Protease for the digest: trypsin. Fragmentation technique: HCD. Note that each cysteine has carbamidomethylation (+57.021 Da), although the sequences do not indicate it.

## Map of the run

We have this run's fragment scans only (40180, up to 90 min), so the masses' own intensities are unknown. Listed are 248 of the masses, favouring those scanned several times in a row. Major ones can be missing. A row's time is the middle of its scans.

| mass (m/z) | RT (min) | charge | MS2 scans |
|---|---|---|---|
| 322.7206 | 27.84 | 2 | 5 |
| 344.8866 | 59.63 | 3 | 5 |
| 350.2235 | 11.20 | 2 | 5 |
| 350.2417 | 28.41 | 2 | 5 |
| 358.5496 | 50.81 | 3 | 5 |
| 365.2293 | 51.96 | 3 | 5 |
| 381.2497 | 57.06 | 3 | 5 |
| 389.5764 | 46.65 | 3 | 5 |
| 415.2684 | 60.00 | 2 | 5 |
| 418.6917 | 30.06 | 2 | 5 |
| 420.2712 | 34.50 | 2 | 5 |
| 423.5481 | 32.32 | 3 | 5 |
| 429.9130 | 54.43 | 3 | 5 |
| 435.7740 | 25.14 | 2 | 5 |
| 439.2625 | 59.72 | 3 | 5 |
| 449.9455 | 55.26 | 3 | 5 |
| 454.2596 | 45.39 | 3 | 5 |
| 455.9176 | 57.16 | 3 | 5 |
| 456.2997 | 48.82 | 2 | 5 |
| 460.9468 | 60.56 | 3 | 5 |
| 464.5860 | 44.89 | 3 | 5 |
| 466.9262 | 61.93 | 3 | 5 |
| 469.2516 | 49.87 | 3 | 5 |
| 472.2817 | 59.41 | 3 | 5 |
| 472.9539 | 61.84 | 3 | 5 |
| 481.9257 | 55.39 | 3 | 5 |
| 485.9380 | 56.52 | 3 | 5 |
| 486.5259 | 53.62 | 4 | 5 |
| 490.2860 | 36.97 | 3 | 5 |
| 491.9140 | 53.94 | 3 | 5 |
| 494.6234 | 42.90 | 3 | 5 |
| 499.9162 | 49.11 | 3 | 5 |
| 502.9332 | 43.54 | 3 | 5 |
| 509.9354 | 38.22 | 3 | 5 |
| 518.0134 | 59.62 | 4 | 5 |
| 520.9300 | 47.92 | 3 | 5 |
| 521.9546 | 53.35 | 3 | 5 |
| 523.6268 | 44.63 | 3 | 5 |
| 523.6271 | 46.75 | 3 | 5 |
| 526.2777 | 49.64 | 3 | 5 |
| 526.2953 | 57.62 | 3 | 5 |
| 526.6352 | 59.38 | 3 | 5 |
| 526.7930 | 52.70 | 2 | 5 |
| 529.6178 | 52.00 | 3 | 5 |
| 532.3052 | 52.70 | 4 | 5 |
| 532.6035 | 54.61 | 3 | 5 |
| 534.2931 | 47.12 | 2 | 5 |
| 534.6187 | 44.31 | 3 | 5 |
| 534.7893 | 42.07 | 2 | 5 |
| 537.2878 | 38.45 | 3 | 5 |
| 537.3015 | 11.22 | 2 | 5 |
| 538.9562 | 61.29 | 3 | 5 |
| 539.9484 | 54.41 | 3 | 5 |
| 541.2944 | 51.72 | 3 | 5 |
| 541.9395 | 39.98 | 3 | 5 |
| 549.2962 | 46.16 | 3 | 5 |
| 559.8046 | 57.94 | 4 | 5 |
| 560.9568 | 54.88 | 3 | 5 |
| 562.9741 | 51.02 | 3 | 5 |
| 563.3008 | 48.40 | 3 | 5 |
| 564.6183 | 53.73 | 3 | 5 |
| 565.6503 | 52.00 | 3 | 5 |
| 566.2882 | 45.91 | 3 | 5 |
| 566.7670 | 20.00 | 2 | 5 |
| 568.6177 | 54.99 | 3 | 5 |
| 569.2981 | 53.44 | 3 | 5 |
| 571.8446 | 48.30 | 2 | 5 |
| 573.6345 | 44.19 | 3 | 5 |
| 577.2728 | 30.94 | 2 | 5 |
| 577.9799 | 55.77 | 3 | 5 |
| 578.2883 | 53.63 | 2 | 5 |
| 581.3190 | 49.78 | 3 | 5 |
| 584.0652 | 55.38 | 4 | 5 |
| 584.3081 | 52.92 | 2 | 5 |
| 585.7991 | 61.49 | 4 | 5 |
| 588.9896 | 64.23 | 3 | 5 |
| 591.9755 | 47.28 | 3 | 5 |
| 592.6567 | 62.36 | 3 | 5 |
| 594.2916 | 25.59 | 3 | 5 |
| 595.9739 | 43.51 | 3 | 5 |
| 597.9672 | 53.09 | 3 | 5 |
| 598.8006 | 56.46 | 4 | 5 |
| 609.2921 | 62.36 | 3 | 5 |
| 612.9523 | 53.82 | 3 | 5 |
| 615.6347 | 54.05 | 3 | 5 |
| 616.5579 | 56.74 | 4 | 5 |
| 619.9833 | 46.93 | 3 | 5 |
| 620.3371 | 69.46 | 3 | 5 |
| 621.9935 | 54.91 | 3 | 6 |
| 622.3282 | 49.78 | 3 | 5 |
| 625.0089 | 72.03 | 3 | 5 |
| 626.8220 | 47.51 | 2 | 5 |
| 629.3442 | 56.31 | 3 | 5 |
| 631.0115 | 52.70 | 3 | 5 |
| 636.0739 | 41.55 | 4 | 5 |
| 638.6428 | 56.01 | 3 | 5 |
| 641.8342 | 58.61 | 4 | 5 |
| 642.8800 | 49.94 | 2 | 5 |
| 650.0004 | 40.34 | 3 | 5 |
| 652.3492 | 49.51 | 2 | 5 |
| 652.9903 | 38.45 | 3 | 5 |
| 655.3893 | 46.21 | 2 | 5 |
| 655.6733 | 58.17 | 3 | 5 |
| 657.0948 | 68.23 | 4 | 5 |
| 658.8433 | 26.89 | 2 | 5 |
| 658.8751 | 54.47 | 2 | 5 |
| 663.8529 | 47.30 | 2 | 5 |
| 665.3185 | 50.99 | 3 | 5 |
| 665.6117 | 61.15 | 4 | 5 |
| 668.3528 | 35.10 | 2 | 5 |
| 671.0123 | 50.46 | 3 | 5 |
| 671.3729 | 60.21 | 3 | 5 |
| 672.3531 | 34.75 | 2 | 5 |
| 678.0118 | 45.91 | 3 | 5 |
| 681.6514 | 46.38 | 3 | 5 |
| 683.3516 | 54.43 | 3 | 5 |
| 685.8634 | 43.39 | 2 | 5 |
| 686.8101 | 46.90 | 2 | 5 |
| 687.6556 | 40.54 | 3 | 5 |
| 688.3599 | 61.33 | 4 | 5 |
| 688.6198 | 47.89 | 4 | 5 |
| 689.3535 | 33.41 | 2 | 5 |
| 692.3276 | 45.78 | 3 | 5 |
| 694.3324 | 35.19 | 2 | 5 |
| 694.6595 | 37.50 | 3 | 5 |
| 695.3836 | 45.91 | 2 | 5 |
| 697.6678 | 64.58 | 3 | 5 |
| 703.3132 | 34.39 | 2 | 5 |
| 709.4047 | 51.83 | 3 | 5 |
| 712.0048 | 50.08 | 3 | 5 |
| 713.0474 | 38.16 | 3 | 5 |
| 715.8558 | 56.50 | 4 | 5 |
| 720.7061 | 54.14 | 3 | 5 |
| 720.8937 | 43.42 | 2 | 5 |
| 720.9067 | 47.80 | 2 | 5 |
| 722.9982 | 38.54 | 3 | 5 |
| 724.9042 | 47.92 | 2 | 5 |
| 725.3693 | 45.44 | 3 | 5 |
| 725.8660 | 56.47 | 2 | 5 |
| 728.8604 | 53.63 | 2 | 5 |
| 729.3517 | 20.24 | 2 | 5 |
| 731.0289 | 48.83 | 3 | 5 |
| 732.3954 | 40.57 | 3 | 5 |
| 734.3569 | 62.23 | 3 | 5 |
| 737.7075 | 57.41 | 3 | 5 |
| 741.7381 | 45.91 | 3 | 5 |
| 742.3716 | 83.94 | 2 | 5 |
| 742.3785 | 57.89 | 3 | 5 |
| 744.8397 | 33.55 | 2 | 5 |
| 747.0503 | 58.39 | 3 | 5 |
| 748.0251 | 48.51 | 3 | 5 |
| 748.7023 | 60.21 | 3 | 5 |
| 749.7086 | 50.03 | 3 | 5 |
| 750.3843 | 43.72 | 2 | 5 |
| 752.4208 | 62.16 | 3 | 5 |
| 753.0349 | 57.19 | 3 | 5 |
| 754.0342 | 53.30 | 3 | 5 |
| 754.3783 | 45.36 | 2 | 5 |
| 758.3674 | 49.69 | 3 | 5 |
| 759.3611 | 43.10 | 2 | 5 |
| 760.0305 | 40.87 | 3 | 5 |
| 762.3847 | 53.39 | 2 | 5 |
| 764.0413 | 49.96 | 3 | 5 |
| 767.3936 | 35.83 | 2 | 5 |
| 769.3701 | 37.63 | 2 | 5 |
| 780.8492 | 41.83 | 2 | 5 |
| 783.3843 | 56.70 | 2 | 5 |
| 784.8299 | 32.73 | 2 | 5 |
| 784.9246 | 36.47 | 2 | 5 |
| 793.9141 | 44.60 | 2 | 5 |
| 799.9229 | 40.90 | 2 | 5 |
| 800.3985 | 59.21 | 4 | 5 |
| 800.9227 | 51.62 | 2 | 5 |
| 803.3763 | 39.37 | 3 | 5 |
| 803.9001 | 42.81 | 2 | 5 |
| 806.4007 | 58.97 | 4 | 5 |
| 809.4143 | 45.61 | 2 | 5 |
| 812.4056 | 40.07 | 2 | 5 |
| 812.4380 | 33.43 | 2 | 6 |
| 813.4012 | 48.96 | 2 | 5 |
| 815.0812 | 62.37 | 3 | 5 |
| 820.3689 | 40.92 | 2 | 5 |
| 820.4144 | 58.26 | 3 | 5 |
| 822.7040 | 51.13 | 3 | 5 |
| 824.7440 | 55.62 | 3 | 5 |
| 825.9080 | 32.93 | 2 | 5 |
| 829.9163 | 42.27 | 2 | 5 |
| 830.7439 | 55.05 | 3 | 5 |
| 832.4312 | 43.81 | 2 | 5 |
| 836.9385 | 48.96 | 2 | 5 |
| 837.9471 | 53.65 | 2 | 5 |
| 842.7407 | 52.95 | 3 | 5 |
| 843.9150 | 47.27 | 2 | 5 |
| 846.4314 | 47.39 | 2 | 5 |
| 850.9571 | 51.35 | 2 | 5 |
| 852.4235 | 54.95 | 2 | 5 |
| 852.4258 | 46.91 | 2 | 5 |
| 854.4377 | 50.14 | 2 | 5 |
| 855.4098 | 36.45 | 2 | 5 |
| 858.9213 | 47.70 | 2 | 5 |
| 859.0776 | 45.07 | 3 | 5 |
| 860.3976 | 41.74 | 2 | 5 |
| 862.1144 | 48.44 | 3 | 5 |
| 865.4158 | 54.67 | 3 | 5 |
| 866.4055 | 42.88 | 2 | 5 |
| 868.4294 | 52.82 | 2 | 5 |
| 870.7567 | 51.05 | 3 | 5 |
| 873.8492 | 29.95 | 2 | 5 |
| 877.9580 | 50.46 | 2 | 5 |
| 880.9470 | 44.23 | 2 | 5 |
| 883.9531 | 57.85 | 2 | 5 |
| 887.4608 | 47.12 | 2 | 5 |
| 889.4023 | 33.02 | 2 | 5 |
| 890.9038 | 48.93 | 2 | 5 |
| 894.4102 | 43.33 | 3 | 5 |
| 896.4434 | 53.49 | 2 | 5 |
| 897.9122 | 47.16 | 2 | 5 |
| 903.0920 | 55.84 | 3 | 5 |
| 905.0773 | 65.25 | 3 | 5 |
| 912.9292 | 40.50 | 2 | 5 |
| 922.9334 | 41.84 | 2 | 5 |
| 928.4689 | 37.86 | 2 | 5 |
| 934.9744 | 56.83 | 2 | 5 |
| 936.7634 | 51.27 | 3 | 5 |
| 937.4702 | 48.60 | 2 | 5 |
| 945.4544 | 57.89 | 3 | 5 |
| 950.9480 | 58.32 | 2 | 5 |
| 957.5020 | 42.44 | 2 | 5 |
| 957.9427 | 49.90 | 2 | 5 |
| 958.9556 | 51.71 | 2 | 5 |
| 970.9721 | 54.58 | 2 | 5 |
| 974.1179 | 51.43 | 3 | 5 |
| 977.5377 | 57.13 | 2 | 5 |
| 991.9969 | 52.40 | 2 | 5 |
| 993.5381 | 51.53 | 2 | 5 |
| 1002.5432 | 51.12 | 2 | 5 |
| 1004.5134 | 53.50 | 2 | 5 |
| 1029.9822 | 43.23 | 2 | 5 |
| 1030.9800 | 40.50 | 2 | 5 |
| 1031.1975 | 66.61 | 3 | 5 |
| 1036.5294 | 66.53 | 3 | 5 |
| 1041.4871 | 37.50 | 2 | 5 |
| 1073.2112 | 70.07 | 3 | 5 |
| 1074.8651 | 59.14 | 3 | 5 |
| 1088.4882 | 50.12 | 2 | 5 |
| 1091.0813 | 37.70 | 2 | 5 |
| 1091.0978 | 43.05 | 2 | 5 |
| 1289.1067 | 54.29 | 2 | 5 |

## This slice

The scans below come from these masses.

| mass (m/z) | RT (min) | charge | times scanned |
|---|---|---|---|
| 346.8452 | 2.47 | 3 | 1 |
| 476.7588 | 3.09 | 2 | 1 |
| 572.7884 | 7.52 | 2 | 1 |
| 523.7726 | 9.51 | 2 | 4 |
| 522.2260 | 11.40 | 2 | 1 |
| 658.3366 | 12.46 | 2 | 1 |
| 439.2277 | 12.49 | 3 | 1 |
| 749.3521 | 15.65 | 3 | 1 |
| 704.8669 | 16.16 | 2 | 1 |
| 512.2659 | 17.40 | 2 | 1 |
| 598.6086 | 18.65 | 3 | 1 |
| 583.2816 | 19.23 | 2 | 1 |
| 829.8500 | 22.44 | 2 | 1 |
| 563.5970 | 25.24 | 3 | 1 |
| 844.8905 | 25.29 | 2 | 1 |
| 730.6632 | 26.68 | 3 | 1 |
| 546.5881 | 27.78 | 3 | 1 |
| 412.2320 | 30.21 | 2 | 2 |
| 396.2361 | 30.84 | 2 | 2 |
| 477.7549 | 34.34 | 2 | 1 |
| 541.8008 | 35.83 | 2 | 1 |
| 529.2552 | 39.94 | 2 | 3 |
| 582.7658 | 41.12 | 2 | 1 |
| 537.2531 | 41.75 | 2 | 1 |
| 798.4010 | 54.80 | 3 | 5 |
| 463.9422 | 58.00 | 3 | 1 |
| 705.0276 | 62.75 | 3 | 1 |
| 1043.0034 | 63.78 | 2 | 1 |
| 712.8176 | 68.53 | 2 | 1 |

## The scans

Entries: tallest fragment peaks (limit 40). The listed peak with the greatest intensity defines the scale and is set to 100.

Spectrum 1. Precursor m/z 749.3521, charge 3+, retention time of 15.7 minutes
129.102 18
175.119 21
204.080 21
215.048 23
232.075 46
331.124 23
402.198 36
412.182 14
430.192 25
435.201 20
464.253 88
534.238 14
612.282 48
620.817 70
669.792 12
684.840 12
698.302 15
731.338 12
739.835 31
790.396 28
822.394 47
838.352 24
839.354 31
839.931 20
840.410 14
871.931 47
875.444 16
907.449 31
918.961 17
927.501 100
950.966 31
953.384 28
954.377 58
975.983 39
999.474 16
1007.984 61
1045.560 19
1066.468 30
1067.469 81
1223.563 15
Proposed peptides:
1. ACNSAVM(+15.99)QQPTDPEEIRQR (high)
Ion assignments: [(927.50, "y7"), (464.25, "y7++"), (620.82, "y10++"), (1007.98, "y17++"), (871.93, "y14++"), (822.39, "y13++"), (232.08, "b2"), (975.98, "y17-CH4SO++"), (950.97, "y16++"), (907.45, "y15++"), (790.40, "y13-CH4SO++"), (175.12, "y1"), (204.08, "a2"), (839.93, "y14-CH4SO++"), (918.96, "y16-CH4SO++"), (999.47, "y17-NH3++"), (875.44, "y15-CH4SO++"), (684.84, "y11++")]
Probable second peptide in the scan: TGDGVIDCKDMER, 2+, precursor 748.33. Ions: b4 331.12, b5 430.19, y3 435.20, y6 838.35, y7 953.38, y8 1066.47

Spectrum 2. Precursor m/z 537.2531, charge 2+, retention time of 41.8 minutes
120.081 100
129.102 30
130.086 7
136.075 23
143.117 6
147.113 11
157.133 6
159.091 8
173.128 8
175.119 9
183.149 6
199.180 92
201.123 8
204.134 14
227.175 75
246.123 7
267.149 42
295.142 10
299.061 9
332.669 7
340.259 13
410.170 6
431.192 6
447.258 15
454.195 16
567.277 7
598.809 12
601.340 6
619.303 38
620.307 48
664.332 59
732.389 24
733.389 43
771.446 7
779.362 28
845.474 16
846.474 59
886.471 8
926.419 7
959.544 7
Proposed peptides:
1. FFDPLGM(+31.99)SK (high)
Ion assignments: [(120.08, "immonium F"), (664.33, "y6"), (620.31, "b5"), (267.15, "a2"), (129.10, "y1-H2O"), (779.36, "y7"), (454.20, "y4"), (147.11, "y1"), (295.14, "b2"), (926.42, "y8"), (130.09, "y1-NH3"), (567.28, "y5"), (332.67, "y6++"), (431.19, "internal-PLGM(+31.99)"), (410.17, "b3")]

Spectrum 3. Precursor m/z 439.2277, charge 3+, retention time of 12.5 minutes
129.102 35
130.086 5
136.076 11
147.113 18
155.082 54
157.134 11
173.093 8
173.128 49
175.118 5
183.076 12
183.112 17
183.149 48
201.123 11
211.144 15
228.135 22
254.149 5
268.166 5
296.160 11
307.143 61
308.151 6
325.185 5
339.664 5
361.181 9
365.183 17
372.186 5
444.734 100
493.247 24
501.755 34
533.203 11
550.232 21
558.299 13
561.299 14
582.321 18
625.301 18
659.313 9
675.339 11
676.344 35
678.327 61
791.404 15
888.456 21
Proposed peptides:
1. EALNPIKQDCK (very high)
Ion assignments: [(444.73, "y7++"), (678.33, "y5"), (307.14, "y2"), (183.15, "internal-PI-CO"), (129.10, "y1-H2O"), (501.76, "y8++"), (493.25, "y8-NH3++"), (228.14, "internal-LN"), (888.46, "y7"), (550.23, "y4"), (582.32, "internal-PIKQD"), (147.11, "y1"), (211.14, "internal-PI"), (791.40, "y6"), (558.30, "y9++"), (183.08, "b2-H2O"), (533.20, "y4-NH3"), (296.16, "b3-H2O"), (173.09, "a2"), (339.66, "y5++"), (372.19, "internal-KQD"), (325.19, "internal-LNP"), (130.09, "y1-NH3")]

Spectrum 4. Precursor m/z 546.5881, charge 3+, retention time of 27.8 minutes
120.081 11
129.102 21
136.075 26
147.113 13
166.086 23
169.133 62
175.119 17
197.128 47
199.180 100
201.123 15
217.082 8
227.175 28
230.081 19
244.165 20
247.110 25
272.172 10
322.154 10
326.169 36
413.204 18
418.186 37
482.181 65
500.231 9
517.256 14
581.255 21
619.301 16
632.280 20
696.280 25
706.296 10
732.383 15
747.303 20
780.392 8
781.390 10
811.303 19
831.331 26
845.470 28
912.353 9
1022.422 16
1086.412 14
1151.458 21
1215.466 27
Proposed peptides:
1. IIPVESSTDDVCM(+15.99)R (very high)
Ion assignments: [(199.18, "a2"), (482.18, "y3"), (418.19, "y3-CH4SO"), (326.17, "internal-PVE"), (227.18, "b2"), (1215.47, "y10"), (696.28, "y5"), (1151.46, "y10-CH4SO"), (581.26, "y4"), (632.28, "y5-CH4SO"), (747.30, "y6-CH4SO"), (811.30, "y6"), (413.20, "internal-PVES"), (175.12, "y1"), (1022.42, "y9-CH4SO"), (1086.41, "y9"), (517.26, "y4-CH4SO"), (706.30, "y12++"), (322.15, "y2"), (912.35, "y7"), (500.23, "internal-PVESS")]

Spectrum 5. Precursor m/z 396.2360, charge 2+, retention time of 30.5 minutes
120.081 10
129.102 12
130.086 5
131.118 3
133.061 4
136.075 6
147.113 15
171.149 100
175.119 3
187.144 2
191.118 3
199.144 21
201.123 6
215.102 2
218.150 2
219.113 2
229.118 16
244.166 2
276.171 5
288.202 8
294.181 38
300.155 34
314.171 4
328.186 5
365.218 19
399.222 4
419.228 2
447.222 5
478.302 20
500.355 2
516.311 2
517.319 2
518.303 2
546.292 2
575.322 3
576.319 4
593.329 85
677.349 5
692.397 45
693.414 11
Proposed peptides:
1. VVDLAFK (high)
Ion assignments: [(171.15, "a2"), (593.33, "y5"), (692.40, "y6"), (294.18, "y2"), (300.16, "internal-DLA"), (199.14, "b2"), (478.30, "y4"), (365.22, "y3"), (229.12, "internal-DL"), (147.11, "y1"), (129.10, "y1-H2O"), (120.08, "immonium F"), (201.12, "internal-DL-CO"), (130.09, "y1-NH3"), (276.17, "y2-H2O"), (328.19, "internal-VDL"), (447.22, "internal-DLAF"), (399.22, "internal-VDLA"), (314.17, "b3"), (575.32, "y5-H2O"), (191.12, "internal-AF-CO"), (215.10, "internal-VD"), (219.11, "internal-AF")]

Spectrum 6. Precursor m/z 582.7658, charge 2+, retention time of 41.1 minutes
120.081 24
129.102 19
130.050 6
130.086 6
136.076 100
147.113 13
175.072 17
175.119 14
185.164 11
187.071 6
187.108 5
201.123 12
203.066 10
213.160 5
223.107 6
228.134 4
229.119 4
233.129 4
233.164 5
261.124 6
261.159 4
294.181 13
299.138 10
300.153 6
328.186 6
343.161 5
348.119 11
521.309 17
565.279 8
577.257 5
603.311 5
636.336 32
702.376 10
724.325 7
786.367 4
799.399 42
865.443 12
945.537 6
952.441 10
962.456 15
Proposed peptides:
1. DSYYDGGLFK (very high)
Ion assignments: [(136.08, "immonium Y"), (799.40, "y7"), (636.34, "y6"), (120.08, "immonium F"), (129.10, "y1-H2O"), (521.31, "y5"), (175.07, "a2"), (962.46, "y8"), (294.18, "y2"), (147.11, "y1"), (348.12, "b3-H2O"), (203.07, "b2"), (130.09, "y1-NH3"), (343.16, "internal-DGGL"), (261.16, "y5++"), (228.13, "internal-GGL")]

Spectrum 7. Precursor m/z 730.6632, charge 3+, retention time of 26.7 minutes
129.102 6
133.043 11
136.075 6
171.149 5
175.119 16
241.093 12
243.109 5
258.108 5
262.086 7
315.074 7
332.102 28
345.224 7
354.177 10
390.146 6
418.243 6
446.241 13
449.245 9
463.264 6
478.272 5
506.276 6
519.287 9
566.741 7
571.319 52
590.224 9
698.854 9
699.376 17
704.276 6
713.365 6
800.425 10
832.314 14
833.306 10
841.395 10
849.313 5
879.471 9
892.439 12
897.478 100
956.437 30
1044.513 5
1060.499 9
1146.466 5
Proposed peptides:
1. NGCICVAEGANM(+15.99)PTQPEAVR (high)
Ion assignments: [(897.48, "y8"), (571.32, "y5"), (332.10, "b3"), (699.38, "y6"), (175.12, "y1"), (133.04, "immonium C(cam)"), (800.43, "y7"), (449.25, "y8++"), (879.47, "y8-H2O"), (262.09, "internal-NM(+15.99)"), (315.07, "b3-NH3"), (345.22, "y3"), (390.15, "internal-GANM(+15.99)"), (243.11, "internal-GAN"), (1044.51, "y9"), (1146.47, "b11"), (258.11, "internal-AEG")]

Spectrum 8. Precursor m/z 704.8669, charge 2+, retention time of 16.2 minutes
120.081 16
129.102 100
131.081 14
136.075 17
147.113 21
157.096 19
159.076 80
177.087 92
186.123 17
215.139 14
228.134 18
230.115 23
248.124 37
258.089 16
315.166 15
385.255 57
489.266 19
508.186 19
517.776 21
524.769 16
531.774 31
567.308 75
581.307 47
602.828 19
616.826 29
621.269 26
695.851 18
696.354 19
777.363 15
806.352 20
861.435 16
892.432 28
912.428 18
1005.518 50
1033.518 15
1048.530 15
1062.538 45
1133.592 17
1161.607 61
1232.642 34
Proposed peptides:
1. KAGKPCSYIGVASA (high)
Ion assignments: [(129.10, "internal-GV-CO"), (177.09, "y2"), (159.08, "y2-H2O"), (1161.61, "b11"), (385.26, "b4"), (1005.52, "b9"), (581.31, "b11++"), (1062.54, "b10"), (248.12, "y3"), (1232.64, "b12"), (531.77, "b10++"), (616.83, "b12++"), (892.43, "b8"), (621.27, "internal-PCSYI"), (230.12, "y3-H2O"), (696.35, "precursor-NH3++"), (508.19, "internal-PCSY"), (157.10, "internal-GV"), (228.13, "internal-GVA"), (136.08, "immonium Y"), (186.12, "internal-GK"), (258.09, "internal-PC"), (315.17, "internal-GVAS")]

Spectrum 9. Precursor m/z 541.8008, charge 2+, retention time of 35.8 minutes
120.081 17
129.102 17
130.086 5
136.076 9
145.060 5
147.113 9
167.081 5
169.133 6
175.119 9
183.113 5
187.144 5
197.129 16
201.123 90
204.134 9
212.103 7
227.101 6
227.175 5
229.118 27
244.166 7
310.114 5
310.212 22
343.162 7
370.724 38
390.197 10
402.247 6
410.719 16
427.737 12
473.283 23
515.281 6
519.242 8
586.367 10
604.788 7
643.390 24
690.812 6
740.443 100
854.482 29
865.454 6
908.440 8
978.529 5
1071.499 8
Proposed peptides:
1. DINPGIANLR (very high)
Ion assignments: [(740.44, "y7"), (201.12, "a2"), (370.72, "y7++"), (854.48, "y8"), (229.12, "b2"), (643.39, "y6"), (473.28, "y4"), (586.37, "y5"), (175.12, "y1"), (212.10, "internal-NP"), (343.16, "b3"), (402.25, "y3")]

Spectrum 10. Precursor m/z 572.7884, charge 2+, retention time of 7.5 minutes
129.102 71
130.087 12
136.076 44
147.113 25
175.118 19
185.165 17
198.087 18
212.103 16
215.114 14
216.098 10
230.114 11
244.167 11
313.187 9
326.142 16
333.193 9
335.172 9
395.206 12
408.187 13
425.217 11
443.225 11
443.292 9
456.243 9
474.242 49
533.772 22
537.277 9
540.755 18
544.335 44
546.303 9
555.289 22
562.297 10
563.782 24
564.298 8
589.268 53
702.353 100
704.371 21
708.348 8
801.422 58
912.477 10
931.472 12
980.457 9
Proposed peptides:
1. GGTQVIDGNQR (very high)
Ion assignments: [(702.35, "y6"), (801.42, "y7"), (589.27, "y5"), (474.24, "y4"), (563.78, "precursor-H2O++"), (175.12, "y1"), (198.09, "b3-H2O"), (212.10, "internal-TQ-H2O"), (443.23, "b5"), (230.11, "internal-TQ"), (425.22, "b5-H2O"), (216.10, "b3"), (456.24, "y8-H2O++")]

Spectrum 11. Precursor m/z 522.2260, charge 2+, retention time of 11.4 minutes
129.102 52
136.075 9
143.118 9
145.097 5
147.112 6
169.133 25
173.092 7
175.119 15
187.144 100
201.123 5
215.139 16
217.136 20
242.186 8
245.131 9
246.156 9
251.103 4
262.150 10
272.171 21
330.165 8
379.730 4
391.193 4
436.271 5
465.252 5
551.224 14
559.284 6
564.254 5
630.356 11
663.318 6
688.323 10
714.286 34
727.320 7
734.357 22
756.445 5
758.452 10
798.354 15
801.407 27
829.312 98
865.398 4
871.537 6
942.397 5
Proposed peptides:
1. TLDYCESR (very high)
Ion assignments: [(187.14, "a2"), (829.31, "y6"), (714.29, "y5"), (215.14, "b2"), (175.12, "y1"), (551.22, "y4"), (262.15, "y2"), (136.08, "immonium Y"), (330.17, "b3"), (942.40, "y7"), (391.19, "y3")]

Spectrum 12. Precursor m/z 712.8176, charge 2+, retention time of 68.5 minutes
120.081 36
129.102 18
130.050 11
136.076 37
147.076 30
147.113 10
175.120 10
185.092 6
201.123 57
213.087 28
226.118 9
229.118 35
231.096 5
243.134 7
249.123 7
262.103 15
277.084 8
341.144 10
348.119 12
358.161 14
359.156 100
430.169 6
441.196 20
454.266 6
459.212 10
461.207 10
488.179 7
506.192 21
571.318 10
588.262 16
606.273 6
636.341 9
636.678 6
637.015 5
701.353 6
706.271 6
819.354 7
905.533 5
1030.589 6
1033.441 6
Proposed peptides:
1. DLETFLAEM(+15.99)PDQ (very high)
Ion assignments: [(359.16, "y3"), (201.12, "a2"), (120.08, "immonium F"), (229.12, "b2"), (147.08, "y1"), (213.09, "internal-PD"), (506.19, "y4"), (441.20, "b4-H2O"), (588.26, "b5-H2O"), (262.10, "y2"), (358.16, "b3"), (348.12, "internal-AEM(+15.99)"), (130.05, "y1-NH3"), (459.21, "b4"), (461.21, "internal-LAEM(+15.99)"), (341.14, "y3-H2O"), (277.08, "internal-EM(+15.99)"), (243.13, "internal-LE"), (249.12, "internal-TF"), (819.35, "y7"), (488.18, "y4-H2O"), (706.27, "y6"), (606.27, "b5"), (701.35, "b6-H2O"), (185.09, "internal-PD-CO"), (231.10, "internal-ET")]

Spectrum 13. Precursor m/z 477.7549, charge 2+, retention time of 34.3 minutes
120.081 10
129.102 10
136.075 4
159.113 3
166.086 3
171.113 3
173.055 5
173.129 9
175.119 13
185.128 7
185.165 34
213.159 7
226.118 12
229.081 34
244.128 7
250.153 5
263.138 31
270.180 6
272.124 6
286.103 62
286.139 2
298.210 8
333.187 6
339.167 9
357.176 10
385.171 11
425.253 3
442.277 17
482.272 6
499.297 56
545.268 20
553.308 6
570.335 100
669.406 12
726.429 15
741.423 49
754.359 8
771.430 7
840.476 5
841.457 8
Proposed peptides:
1. (+42.01)-ADGVAPNLR (very high)
Ion assignments: [(570.34, "y5"), (286.10, "b3"), (499.30, "y4"), (229.08, "b2"), (726.43, "y7"), (175.12, "y1"), (669.41, "y6"), (385.17, "b4"), (357.18, "a4"), (841.46, "y8"), (272.12, "internal-DGV"), (482.27, "y4-NH3"), (553.31, "y5-NH3"), (173.06, "internal-DG"), (250.15, "y4++"), (171.11, "internal-VA")]

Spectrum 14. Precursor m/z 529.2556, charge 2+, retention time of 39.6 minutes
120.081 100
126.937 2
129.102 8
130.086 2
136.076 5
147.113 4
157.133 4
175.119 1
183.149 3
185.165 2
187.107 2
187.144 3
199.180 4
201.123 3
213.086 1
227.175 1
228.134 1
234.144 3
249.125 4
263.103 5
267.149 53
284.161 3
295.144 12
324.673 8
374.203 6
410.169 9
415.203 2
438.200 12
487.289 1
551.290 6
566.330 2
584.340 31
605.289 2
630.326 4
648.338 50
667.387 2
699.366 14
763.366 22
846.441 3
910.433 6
Relative to scan 2, this peptide measures about 16.00 Da lighter. Shared peaks include that scan's b2, b3 and y1. Shifted by that mass, divided by the ion's charge: scan 2's y4 to 438.20, y5 to 551.29, y6 to 648.34, y6++ to 324.67, y7 to 763.37.
Proposed peptides:
1. FFDPLGM(+15.99)SK (very high)
Ion assignments: [(120.08, "immonium F"), (267.15, "a2"), (648.34, "y6"), (584.34, "y6-CH4SO"), (763.37, "y7"), (699.37, "y7-CH4SO"), (438.20, "y4"), (295.14, "b2"), (410.17, "b3"), (129.10, "y1-H2O"), (324.67, "y6++"), (374.20, "y4-CH4SO"), (910.43, "y8"), (551.29, "y5"), (263.10, "internal-FD"), (147.11, "y1"), (630.33, "y6-H2O"), (234.14, "y2"), (130.09, "y1-NH3"), (415.20, "internal-PLGM(+15.99)"), (487.29, "y5-CH4SO"), (213.09, "internal-DP")]

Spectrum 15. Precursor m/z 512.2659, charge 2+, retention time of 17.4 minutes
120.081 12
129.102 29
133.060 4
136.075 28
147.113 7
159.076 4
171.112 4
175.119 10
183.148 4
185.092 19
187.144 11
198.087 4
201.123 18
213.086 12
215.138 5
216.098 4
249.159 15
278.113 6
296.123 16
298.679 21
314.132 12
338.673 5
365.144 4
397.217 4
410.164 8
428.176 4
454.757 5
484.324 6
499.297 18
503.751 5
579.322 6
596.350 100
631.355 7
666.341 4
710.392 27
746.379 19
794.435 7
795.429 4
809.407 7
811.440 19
Proposed peptides:
1. DPTNPPNLR (very high)
Ion assignments: [(596.35, "y5"), (710.39, "y6"), (298.68, "y5++"), (811.44, "y7"), (185.09, "a2"), (499.30, "y4"), (296.12, "b3-H2O"), (314.13, "b3"), (213.09, "b2"), (175.12, "y1"), (410.16, "b4-H2O"), (579.32, "y5-NH3"), (503.75, "precursor-NH3++"), (397.22, "y7-H2O++"), (428.18, "b4"), (198.09, "internal-TN-H2O"), (216.10, "internal-TN")]

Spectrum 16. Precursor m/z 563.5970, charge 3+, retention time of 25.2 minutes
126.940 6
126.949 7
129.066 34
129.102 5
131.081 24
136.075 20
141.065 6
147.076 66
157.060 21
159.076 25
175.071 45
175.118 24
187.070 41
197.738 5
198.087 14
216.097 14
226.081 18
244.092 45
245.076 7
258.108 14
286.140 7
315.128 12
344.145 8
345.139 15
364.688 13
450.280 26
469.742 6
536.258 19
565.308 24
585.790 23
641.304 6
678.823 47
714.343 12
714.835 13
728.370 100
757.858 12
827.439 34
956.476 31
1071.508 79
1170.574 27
Proposed peptides:
1. SSSAGEVDEVYDFKR (very high)
Ion assignments: [(728.37, "y5"), (1071.51, "y8"), (147.08, "a2"), (678.82, "y11++"), (175.07, "b2"), (244.09, "b3-H2O"), (187.07, "internal-GE"), (129.07, "internal-AG"), (827.44, "y6"), (956.48, "y7"), (1170.57, "y9"), (450.28, "y3"), (159.08, "internal-SA"), (131.08, "internal-SA-CO"), (175.12, "y1"), (565.31, "y4"), (585.79, "y9++"), (157.06, "b2-H2O"), (136.08, "immonium Y"), (536.26, "y8++"), (345.14, "internal-SAGE"), (258.11, "internal-AGE"), (216.10, "internal-SAG"), (198.09, "internal-SAG-H2O"), (364.69, "y5++"), (714.34, "y12++"), (757.86, "y13++"), (315.13, "b4-H2O"), (344.15, "internal-EVD"), (245.08, "internal-DE"), (286.14, "internal-GEV"), (141.07, "internal-SA-H2O"), (469.74, "y7-H2O++"), (641.30, "y10-H2O++")]

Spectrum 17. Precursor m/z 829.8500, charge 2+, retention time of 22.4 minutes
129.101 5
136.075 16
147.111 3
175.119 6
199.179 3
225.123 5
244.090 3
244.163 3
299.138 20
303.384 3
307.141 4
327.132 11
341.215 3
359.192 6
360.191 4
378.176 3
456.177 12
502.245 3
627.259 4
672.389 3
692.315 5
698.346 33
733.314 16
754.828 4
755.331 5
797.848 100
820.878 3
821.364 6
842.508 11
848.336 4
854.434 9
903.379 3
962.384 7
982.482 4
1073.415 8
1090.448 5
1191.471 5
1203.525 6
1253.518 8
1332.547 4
Proposed peptides:
1. YYEIQNDPEEACK (very high)
Ion assignments: [(299.14, "a2"), (733.31, "y6"), (136.08, "immonium Y"), (456.18, "b3"), (327.13, "b2"), (1073.42, "y9-NH3"), (962.38, "y8"), (1203.53, "y10"), (1090.45, "y9"), (129.10, "y1-H2O"), (307.14, "y2"), (848.34, "y7"), (1332.55, "y11"), (378.18, "y3"), (147.11, "y1")]

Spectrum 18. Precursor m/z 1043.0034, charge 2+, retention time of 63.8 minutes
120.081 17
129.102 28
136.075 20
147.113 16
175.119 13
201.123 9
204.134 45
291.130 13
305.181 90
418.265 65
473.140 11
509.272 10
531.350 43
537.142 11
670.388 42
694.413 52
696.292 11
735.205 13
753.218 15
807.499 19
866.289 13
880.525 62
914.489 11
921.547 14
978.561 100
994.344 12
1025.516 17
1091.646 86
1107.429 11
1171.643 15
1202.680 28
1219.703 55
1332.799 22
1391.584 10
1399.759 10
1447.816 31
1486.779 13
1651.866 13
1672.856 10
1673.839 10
Proposed peptides: unassigned

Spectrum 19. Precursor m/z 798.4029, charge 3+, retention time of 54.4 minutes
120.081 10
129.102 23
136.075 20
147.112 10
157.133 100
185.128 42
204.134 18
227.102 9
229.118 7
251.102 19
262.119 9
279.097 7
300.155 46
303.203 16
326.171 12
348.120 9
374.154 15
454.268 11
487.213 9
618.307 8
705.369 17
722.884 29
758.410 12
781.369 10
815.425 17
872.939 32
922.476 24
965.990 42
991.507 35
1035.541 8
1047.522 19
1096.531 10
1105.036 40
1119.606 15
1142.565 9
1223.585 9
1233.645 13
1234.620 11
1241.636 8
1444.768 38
Proposed peptides:
1. AIDYSVDNAPLDKPLYAEDVGK (very high)
Ion assignments: [(157.13, "a2"), (300.16, "b3"), (965.99, "y18++"), (185.13, "b2"), (1105.04, "y20++"), (1444.77, "y13"), (991.51, "y9"), (872.94, "y16++"), (722.88, "y13++"), (922.48, "y17++"), (129.10, "y1-H2O"), (136.08, "immonium Y"), (251.10, "internal-YS"), (1047.52, "y19++"), (204.13, "y2"), (815.43, "y15++"), (303.20, "y3"), (1119.61, "y10"), (326.17, "internal-PLD"), (758.41, "y14++"), (454.27, "internal-PLDK"), (1234.62, "y11"), (1096.53, "y20-NH3++"), (147.11, "y1"), (781.37, "y7"), (618.31, "y6"), (279.10, "internal-DY"), (229.12, "internal-ID")]

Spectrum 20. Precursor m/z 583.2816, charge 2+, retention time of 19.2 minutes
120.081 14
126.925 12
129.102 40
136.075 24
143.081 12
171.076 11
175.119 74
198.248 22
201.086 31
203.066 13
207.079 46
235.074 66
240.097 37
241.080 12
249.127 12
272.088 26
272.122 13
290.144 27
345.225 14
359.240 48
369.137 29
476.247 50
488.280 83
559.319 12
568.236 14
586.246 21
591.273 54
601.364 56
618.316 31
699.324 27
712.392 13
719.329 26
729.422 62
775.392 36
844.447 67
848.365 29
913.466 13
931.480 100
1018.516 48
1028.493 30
Proposed peptides:
1. M(+15.99)SSDQIEALR (very high)
Ion assignments: [(931.48, "y8"), (488.28, "y4"), (175.12, "y1"), (844.45, "y7"), (235.07, "b2"), (729.42, "y6"), (601.36, "y5"), (359.24, "y3"), (1018.52, "y9"), (207.08, "a2"), (201.09, "internal-EA"), (712.39, "y6-NH3"), (913.47, "y8-H2O"), (203.07, "internal-SD"), (171.08, "b2-CH4SO")]
Probable second peptide in the scan: QQEAELAEEQDSVDR, 3+, precursor 582.93. Ions: y2 290.14, y4 476.25, b5 586.25, y5 591.27, b6 699.32, y6 719.33, y7 848.37

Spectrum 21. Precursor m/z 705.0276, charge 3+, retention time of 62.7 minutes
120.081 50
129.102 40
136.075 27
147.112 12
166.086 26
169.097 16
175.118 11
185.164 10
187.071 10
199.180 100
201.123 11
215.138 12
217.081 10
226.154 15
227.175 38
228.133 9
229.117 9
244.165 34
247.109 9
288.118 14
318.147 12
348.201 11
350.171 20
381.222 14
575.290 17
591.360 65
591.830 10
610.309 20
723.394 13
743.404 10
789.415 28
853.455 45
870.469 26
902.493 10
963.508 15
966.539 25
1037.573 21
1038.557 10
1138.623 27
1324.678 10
Proposed peptides:
1. LITDAAGM(+15.99)DATAIFDPIHPK (very high)
Ion assignments: [(199.18, "a2"), (591.36, "y5"), (120.08, "immonium F"), (853.46, "y7"), (129.10, "y1-H2O"), (227.18, "b2"), (244.17, "y2"), (1138.62, "y10"), (966.54, "y8"), (1037.57, "y9"), (226.15, "y2-H2O"), (381.22, "y3"), (288.12, "internal-TDA"), (147.11, "y1"), (215.14, "internal-IT"), (348.20, "internal-PIH"), (217.08, "internal-TD"), (187.07, "internal-DA"), (1324.68, "y12")]

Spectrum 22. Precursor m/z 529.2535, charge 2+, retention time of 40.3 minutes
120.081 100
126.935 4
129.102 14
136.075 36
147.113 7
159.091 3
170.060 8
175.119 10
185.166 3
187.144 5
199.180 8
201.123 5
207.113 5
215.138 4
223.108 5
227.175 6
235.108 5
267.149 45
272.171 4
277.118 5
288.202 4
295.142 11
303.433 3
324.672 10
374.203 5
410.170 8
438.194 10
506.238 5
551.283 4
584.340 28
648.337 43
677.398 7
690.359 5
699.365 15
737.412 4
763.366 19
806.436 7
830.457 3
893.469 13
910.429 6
Same precursor as scan 14. The peaks in common include that scan's b3, y1, y4, y5, y6, y6++, y7 and y8.
Proposed peptides:
1. FFDPLGM(+15.99)SK (very high)
Ion assignments: [(120.08, "immonium F"), (267.15, "a2"), (648.34, "y6"), (584.34, "y6-CH4SO"), (763.37, "y7"), (699.37, "y7-CH4SO"), (129.10, "y1-H2O"), (295.14, "b2"), (324.67, "y6++"), (438.19, "y4"), (410.17, "b3"), (147.11, "y1"), (910.43, "y8"), (374.20, "y4-CH4SO"), (551.28, "y5")]

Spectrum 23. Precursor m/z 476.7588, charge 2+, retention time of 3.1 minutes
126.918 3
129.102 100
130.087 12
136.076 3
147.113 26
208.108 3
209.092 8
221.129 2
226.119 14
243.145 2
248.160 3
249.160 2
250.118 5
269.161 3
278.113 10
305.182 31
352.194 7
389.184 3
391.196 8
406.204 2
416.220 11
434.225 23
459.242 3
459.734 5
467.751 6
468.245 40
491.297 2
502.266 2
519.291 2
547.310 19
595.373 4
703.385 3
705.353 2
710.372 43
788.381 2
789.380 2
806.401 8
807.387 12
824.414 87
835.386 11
Proposed peptides:
1. KNYIEGTK (very high)
Ion assignments: [(129.10, "y1-H2O"), (824.41, "y7"), (710.37, "y6"), (468.25, "precursor-NH3++"), (305.18, "y3"), (147.11, "y1"), (434.23, "y4"), (547.31, "y5"), (226.12, "b2-NH3"), (130.09, "y1-NH3"), (807.39, "y7-NH3"), (416.22, "y4-H2O"), (278.11, "internal-NY"), (806.40, "b7"), (391.20, "internal-NYI"), (467.75, "precursor-H2O++"), (250.12, "internal-NY-CO"), (248.16, "y2"), (389.18, "b3-NH3"), (136.08, "immonium Y"), (243.15, "b2"), (705.35, "b6"), (789.38, "b7-NH3"), (406.20, "b3"), (502.27, "b4-NH3"), (519.29, "b4"), (491.30, "a4")]

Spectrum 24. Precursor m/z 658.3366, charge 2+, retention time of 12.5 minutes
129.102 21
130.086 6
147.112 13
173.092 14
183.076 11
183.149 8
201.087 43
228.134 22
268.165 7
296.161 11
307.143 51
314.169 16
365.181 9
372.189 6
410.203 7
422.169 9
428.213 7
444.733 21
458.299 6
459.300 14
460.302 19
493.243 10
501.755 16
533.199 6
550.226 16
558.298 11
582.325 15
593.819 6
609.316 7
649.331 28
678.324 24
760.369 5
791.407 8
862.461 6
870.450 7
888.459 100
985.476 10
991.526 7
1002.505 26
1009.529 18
The same neutral mass as scan 3, at another charge and at about the same time. Recurring here: that scan's y2, y4, y5, y6, y7, y7++, y8++ and y9++.
Proposed peptides:
1. EALNPIKQDCK (very high)
Ion assignments: [(888.46, "y7"), (307.14, "y2"), (201.09, "b2"), (649.33, "precursor-H2O++"), (1002.51, "y8"), (678.32, "y5"), (228.13, "internal-LN"), (129.10, "y1-H2O"), (444.73, "y7++"), (1009.53, "b9"), (501.76, "y8++"), (550.23, "y4"), (314.17, "b3"), (582.33, "internal-PIKQD"), (173.09, "a2"), (147.11, "y1"), (558.30, "y9++"), (183.08, "b2-H2O"), (296.16, "b3-H2O"), (985.48, "y8-NH3"), (493.24, "y8-NH3++"), (422.17, "y3"), (791.41, "y6"), (870.45, "y7-H2O"), (991.53, "b9-H2O"), (410.20, "b4-H2O"), (428.21, "b4"), (593.82, "y10++"), (533.20, "y4-NH3"), (130.09, "y1-NH3"), (372.19, "internal-KQD")]

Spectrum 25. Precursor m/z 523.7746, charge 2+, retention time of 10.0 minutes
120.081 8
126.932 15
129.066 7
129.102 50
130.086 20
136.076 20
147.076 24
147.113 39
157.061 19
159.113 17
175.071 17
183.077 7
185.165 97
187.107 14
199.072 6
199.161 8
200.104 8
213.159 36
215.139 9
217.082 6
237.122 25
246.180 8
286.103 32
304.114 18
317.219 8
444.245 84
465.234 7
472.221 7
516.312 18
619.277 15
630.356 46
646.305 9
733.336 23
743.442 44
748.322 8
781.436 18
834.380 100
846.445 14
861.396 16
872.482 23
Proposed peptides:
1. SSELNAQAVK (high)
Ion assignments: [(129.10, "y1-H2O"), (630.36, "y6"), (743.44, "y7"), (147.11, "y1"), (286.10, "b3-H2O"), (147.08, "a2"), (872.48, "y8"), (130.09, "y1-NH3"), (157.06, "b2-H2O"), (516.31, "y5"), (304.11, "b3"), (175.07, "b2"), (317.22, "y3"), (246.18, "y2")]
Probable second peptide in the scan: VLTSSDPAEK, 2+, precursor 523.77. Ions: b2 213.16, y4 444.25, y6 646.31, y7 733.34, y8 834.38

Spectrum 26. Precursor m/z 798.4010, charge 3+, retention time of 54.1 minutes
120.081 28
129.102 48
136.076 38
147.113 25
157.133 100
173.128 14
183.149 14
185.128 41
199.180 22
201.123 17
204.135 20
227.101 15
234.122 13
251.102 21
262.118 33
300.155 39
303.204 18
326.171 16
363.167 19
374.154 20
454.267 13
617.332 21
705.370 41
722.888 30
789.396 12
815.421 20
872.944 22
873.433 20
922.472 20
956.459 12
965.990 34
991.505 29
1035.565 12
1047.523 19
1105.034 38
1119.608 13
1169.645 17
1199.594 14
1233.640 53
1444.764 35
The same precursor as scan 19 and at about the same time. Recurring here: that scan's y13, y13++, y15++, y16++, y17++, y18++, y19++ and y20++.
Proposed peptides:
1. AIDYSVDNAPLDKPLYAEDVGK (very high)
Ion assignments: [(157.13, "a2"), (129.10, "y1-H2O"), (185.13, "b2"), (300.16, "b3"), (1105.03, "y20++"), (136.08, "immonium Y"), (1444.76, "y13"), (965.99, "y18++"), (722.89, "y13++"), (991.51, "y9"), (147.11, "y1"), (872.94, "y16++"), (251.10, "internal-YS"), (815.42, "y15++"), (922.47, "y17++"), (204.14, "y2"), (1047.52, "y19++"), (303.20, "y3"), (326.17, "internal-PLD"), (1119.61, "y10"), (454.27, "internal-PLDK")]

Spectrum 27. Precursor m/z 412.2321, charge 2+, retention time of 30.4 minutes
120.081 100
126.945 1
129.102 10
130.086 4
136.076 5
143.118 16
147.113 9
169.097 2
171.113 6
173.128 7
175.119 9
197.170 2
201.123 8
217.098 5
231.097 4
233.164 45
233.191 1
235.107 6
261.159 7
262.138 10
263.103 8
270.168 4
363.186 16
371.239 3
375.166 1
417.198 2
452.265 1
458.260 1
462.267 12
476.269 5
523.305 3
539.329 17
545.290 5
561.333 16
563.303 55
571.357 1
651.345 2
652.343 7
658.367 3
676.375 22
Proposed peptides:
1. FLSLTDK (high)
Ion assignments: [(120.08, "immonium F"), (563.30, "y5"), (233.16, "a2"), (363.19, "y3"), (262.14, "y2"), (129.10, "y1-H2O"), (147.11, "y1"), (201.12, "internal-LS"), (173.13, "internal-LS-CO"), (261.16, "b2"), (545.29, "y5-H2O"), (476.27, "y4"), (130.09, "y1-NH3"), (658.37, "y6-H2O"), (417.20, "internal-SLTD"), (458.26, "y4-H2O")]

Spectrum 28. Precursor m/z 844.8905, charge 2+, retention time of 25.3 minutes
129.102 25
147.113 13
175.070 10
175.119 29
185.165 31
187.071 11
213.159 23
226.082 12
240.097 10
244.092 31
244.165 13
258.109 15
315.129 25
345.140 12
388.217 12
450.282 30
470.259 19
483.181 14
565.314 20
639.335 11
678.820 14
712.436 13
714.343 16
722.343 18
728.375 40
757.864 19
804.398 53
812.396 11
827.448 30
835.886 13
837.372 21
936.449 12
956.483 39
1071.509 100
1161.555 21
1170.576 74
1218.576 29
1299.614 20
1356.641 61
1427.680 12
Same neutral mass as scan 16, in a different charge state and at about the same time. Shared peaks include scan 16's y4, y5, y7, y8, y9, y11++, y12++ and y13++.
Proposed peptides:
1. SSSAGEVDEVYDFKR (very high)
Ion assignments: [(1071.51, "y8"), (1170.58, "y9"), (1356.64, "y11"), (728.38, "y5"), (956.48, "y7"), (244.09, "b3-H2O"), (450.28, "y3"), (175.12, "y1"), (315.13, "b4-H2O"), (1299.61, "y10"), (565.31, "y4"), (757.86, "y13++"), (714.34, "y12++"), (258.11, "internal-AGE"), (678.82, "y11++"), (835.89, "precursor-H2O++"), (1427.68, "y12"), (345.14, "internal-SAGE"), (187.07, "internal-GE"), (175.07, "b2"), (240.10, "internal-AGE-H2O")]

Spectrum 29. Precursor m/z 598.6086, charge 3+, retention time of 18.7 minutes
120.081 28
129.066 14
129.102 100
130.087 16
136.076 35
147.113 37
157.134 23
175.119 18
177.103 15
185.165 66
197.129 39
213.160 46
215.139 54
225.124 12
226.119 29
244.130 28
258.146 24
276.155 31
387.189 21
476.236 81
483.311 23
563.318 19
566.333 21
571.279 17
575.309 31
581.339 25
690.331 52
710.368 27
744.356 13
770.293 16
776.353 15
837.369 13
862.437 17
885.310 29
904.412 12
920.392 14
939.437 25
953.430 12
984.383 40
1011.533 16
Proposed peptides:
1. EIDKLENDM(+15.99)DVAEEK (very high)
Ion assignments: [(129.10, "y1-H2O"), (476.24, "y4"), (215.14, "a2"), (690.33, "y6"), (147.11, "y1"), (575.31, "y5"), (276.16, "y2"), (244.13, "internal-DK"), (710.37, "b6-H2O"), (939.44, "b8-H2O"), (258.15, "y2-H2O"), (387.19, "y3-H2O"), (130.09, "y1-NH3"), (776.35, "y13++"), (837.37, "y7"), (225.12, "b2-H2O")]

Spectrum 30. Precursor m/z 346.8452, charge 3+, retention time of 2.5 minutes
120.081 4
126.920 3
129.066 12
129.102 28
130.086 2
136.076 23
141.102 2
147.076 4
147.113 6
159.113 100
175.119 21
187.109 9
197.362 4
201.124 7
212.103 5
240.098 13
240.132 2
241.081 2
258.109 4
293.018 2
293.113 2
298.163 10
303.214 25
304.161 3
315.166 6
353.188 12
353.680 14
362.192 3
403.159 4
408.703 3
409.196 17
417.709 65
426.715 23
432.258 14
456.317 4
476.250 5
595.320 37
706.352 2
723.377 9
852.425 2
Proposed peptides:
1. SVEQYEKR (very high)
Ion assignments: [(159.11, "a2"), (417.71, "y6-H2O++"), (595.32, "y4"), (303.21, "y2"), (426.72, "y6++"), (136.08, "immonium Y"), (175.12, "y1"), (353.68, "y5-NH3++"), (432.26, "y3"), (240.10, "internal-EQ-H2O"), (353.19, "y5-H2O++"), (298.16, "y4++"), (723.38, "y5"), (187.11, "b2"), (476.25, "y7++"), (258.11, "internal-EQ"), (362.19, "y5++"), (293.11, "internal-YE"), (706.35, "y5-NH3"), (852.43, "y6")]

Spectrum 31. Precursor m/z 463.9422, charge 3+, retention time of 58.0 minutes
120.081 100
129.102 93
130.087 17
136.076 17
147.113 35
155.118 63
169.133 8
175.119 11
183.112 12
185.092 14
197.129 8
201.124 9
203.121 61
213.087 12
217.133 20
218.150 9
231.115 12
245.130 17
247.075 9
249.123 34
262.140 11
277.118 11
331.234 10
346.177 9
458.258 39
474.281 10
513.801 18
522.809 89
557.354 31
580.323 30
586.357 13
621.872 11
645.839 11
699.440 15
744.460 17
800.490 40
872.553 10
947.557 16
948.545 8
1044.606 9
Proposed peptides:
1. FEGALKVNSILAK (very high)
Ion assignments: [(120.08, "immonium F"), (129.10, "y1-H2O"), (147.11, "y1"), (249.12, "a2"), (557.35, "y11++"), (744.46, "y7"), (130.09, "y1-NH3"), (277.12, "b2"), (621.87, "y12++"), (872.55, "y8"), (331.23, "y3"), (201.12, "y2-NH3"), (218.15, "y2")]
Probable second peptide in the scan: VMDPFTLKPVDK, 3+, precursor 463.92. Ions: b2 231.12, y2 262.14, y4 458.26, y5 586.36, y6 699.44, y7 800.49, y8 947.56, y9 1044.61

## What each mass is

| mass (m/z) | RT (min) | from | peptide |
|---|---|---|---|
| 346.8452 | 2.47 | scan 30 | SVEQYEKR |
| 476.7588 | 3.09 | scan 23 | KNYIEGTK |
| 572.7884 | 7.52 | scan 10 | GGTQVIDGNQR |
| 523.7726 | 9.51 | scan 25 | SSELNAQAVK |
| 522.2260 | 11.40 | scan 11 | TLDYCESR |
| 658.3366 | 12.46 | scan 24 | EALNPIKQDCK |
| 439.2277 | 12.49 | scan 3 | EALNPIKQDCK |
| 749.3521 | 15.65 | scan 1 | ACNSAVM(+15.99)QQPTDPEEIRQR |
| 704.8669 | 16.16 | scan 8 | KAGKPCSYIGVASA |
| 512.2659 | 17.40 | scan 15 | DPTNPPNLR |
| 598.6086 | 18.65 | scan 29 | EIDKLENDM(+15.99)DVAEEK |
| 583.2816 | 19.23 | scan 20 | M(+15.99)SSDQIEALR |
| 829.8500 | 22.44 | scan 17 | YYEIQNDPEEACK |
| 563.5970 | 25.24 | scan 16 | SSSAGEVDEVYDFKR |
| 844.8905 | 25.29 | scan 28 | SSSAGEVDEVYDFKR |
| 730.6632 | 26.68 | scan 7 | NGCICVAEGANM(+15.99)PTQPEAVR |
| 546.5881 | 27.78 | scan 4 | IIPVESSTDDVCM(+15.99)R |
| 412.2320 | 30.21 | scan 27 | FLSLTDK |
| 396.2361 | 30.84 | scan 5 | VVDLAFK |
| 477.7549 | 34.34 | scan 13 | (+42.01)-ADGVAPNLR |
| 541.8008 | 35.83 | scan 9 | DINPGIANLR |
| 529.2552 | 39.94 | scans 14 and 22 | FFDPLGM(+15.99)SK |
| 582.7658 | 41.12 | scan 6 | DSYYDGGLFK |
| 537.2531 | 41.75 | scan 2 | FFDPLGM(+31.99)SK |
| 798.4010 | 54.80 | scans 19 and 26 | AIDYSVDNAPLDKPLYAEDVGK |
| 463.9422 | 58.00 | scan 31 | FEGALKVNSILAK |
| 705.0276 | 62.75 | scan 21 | LITDAAGM(+15.99)DATAIFDPIHPK |
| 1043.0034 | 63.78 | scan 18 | not assigned |
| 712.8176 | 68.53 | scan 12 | DLETFLAEM(+15.99)PDQ |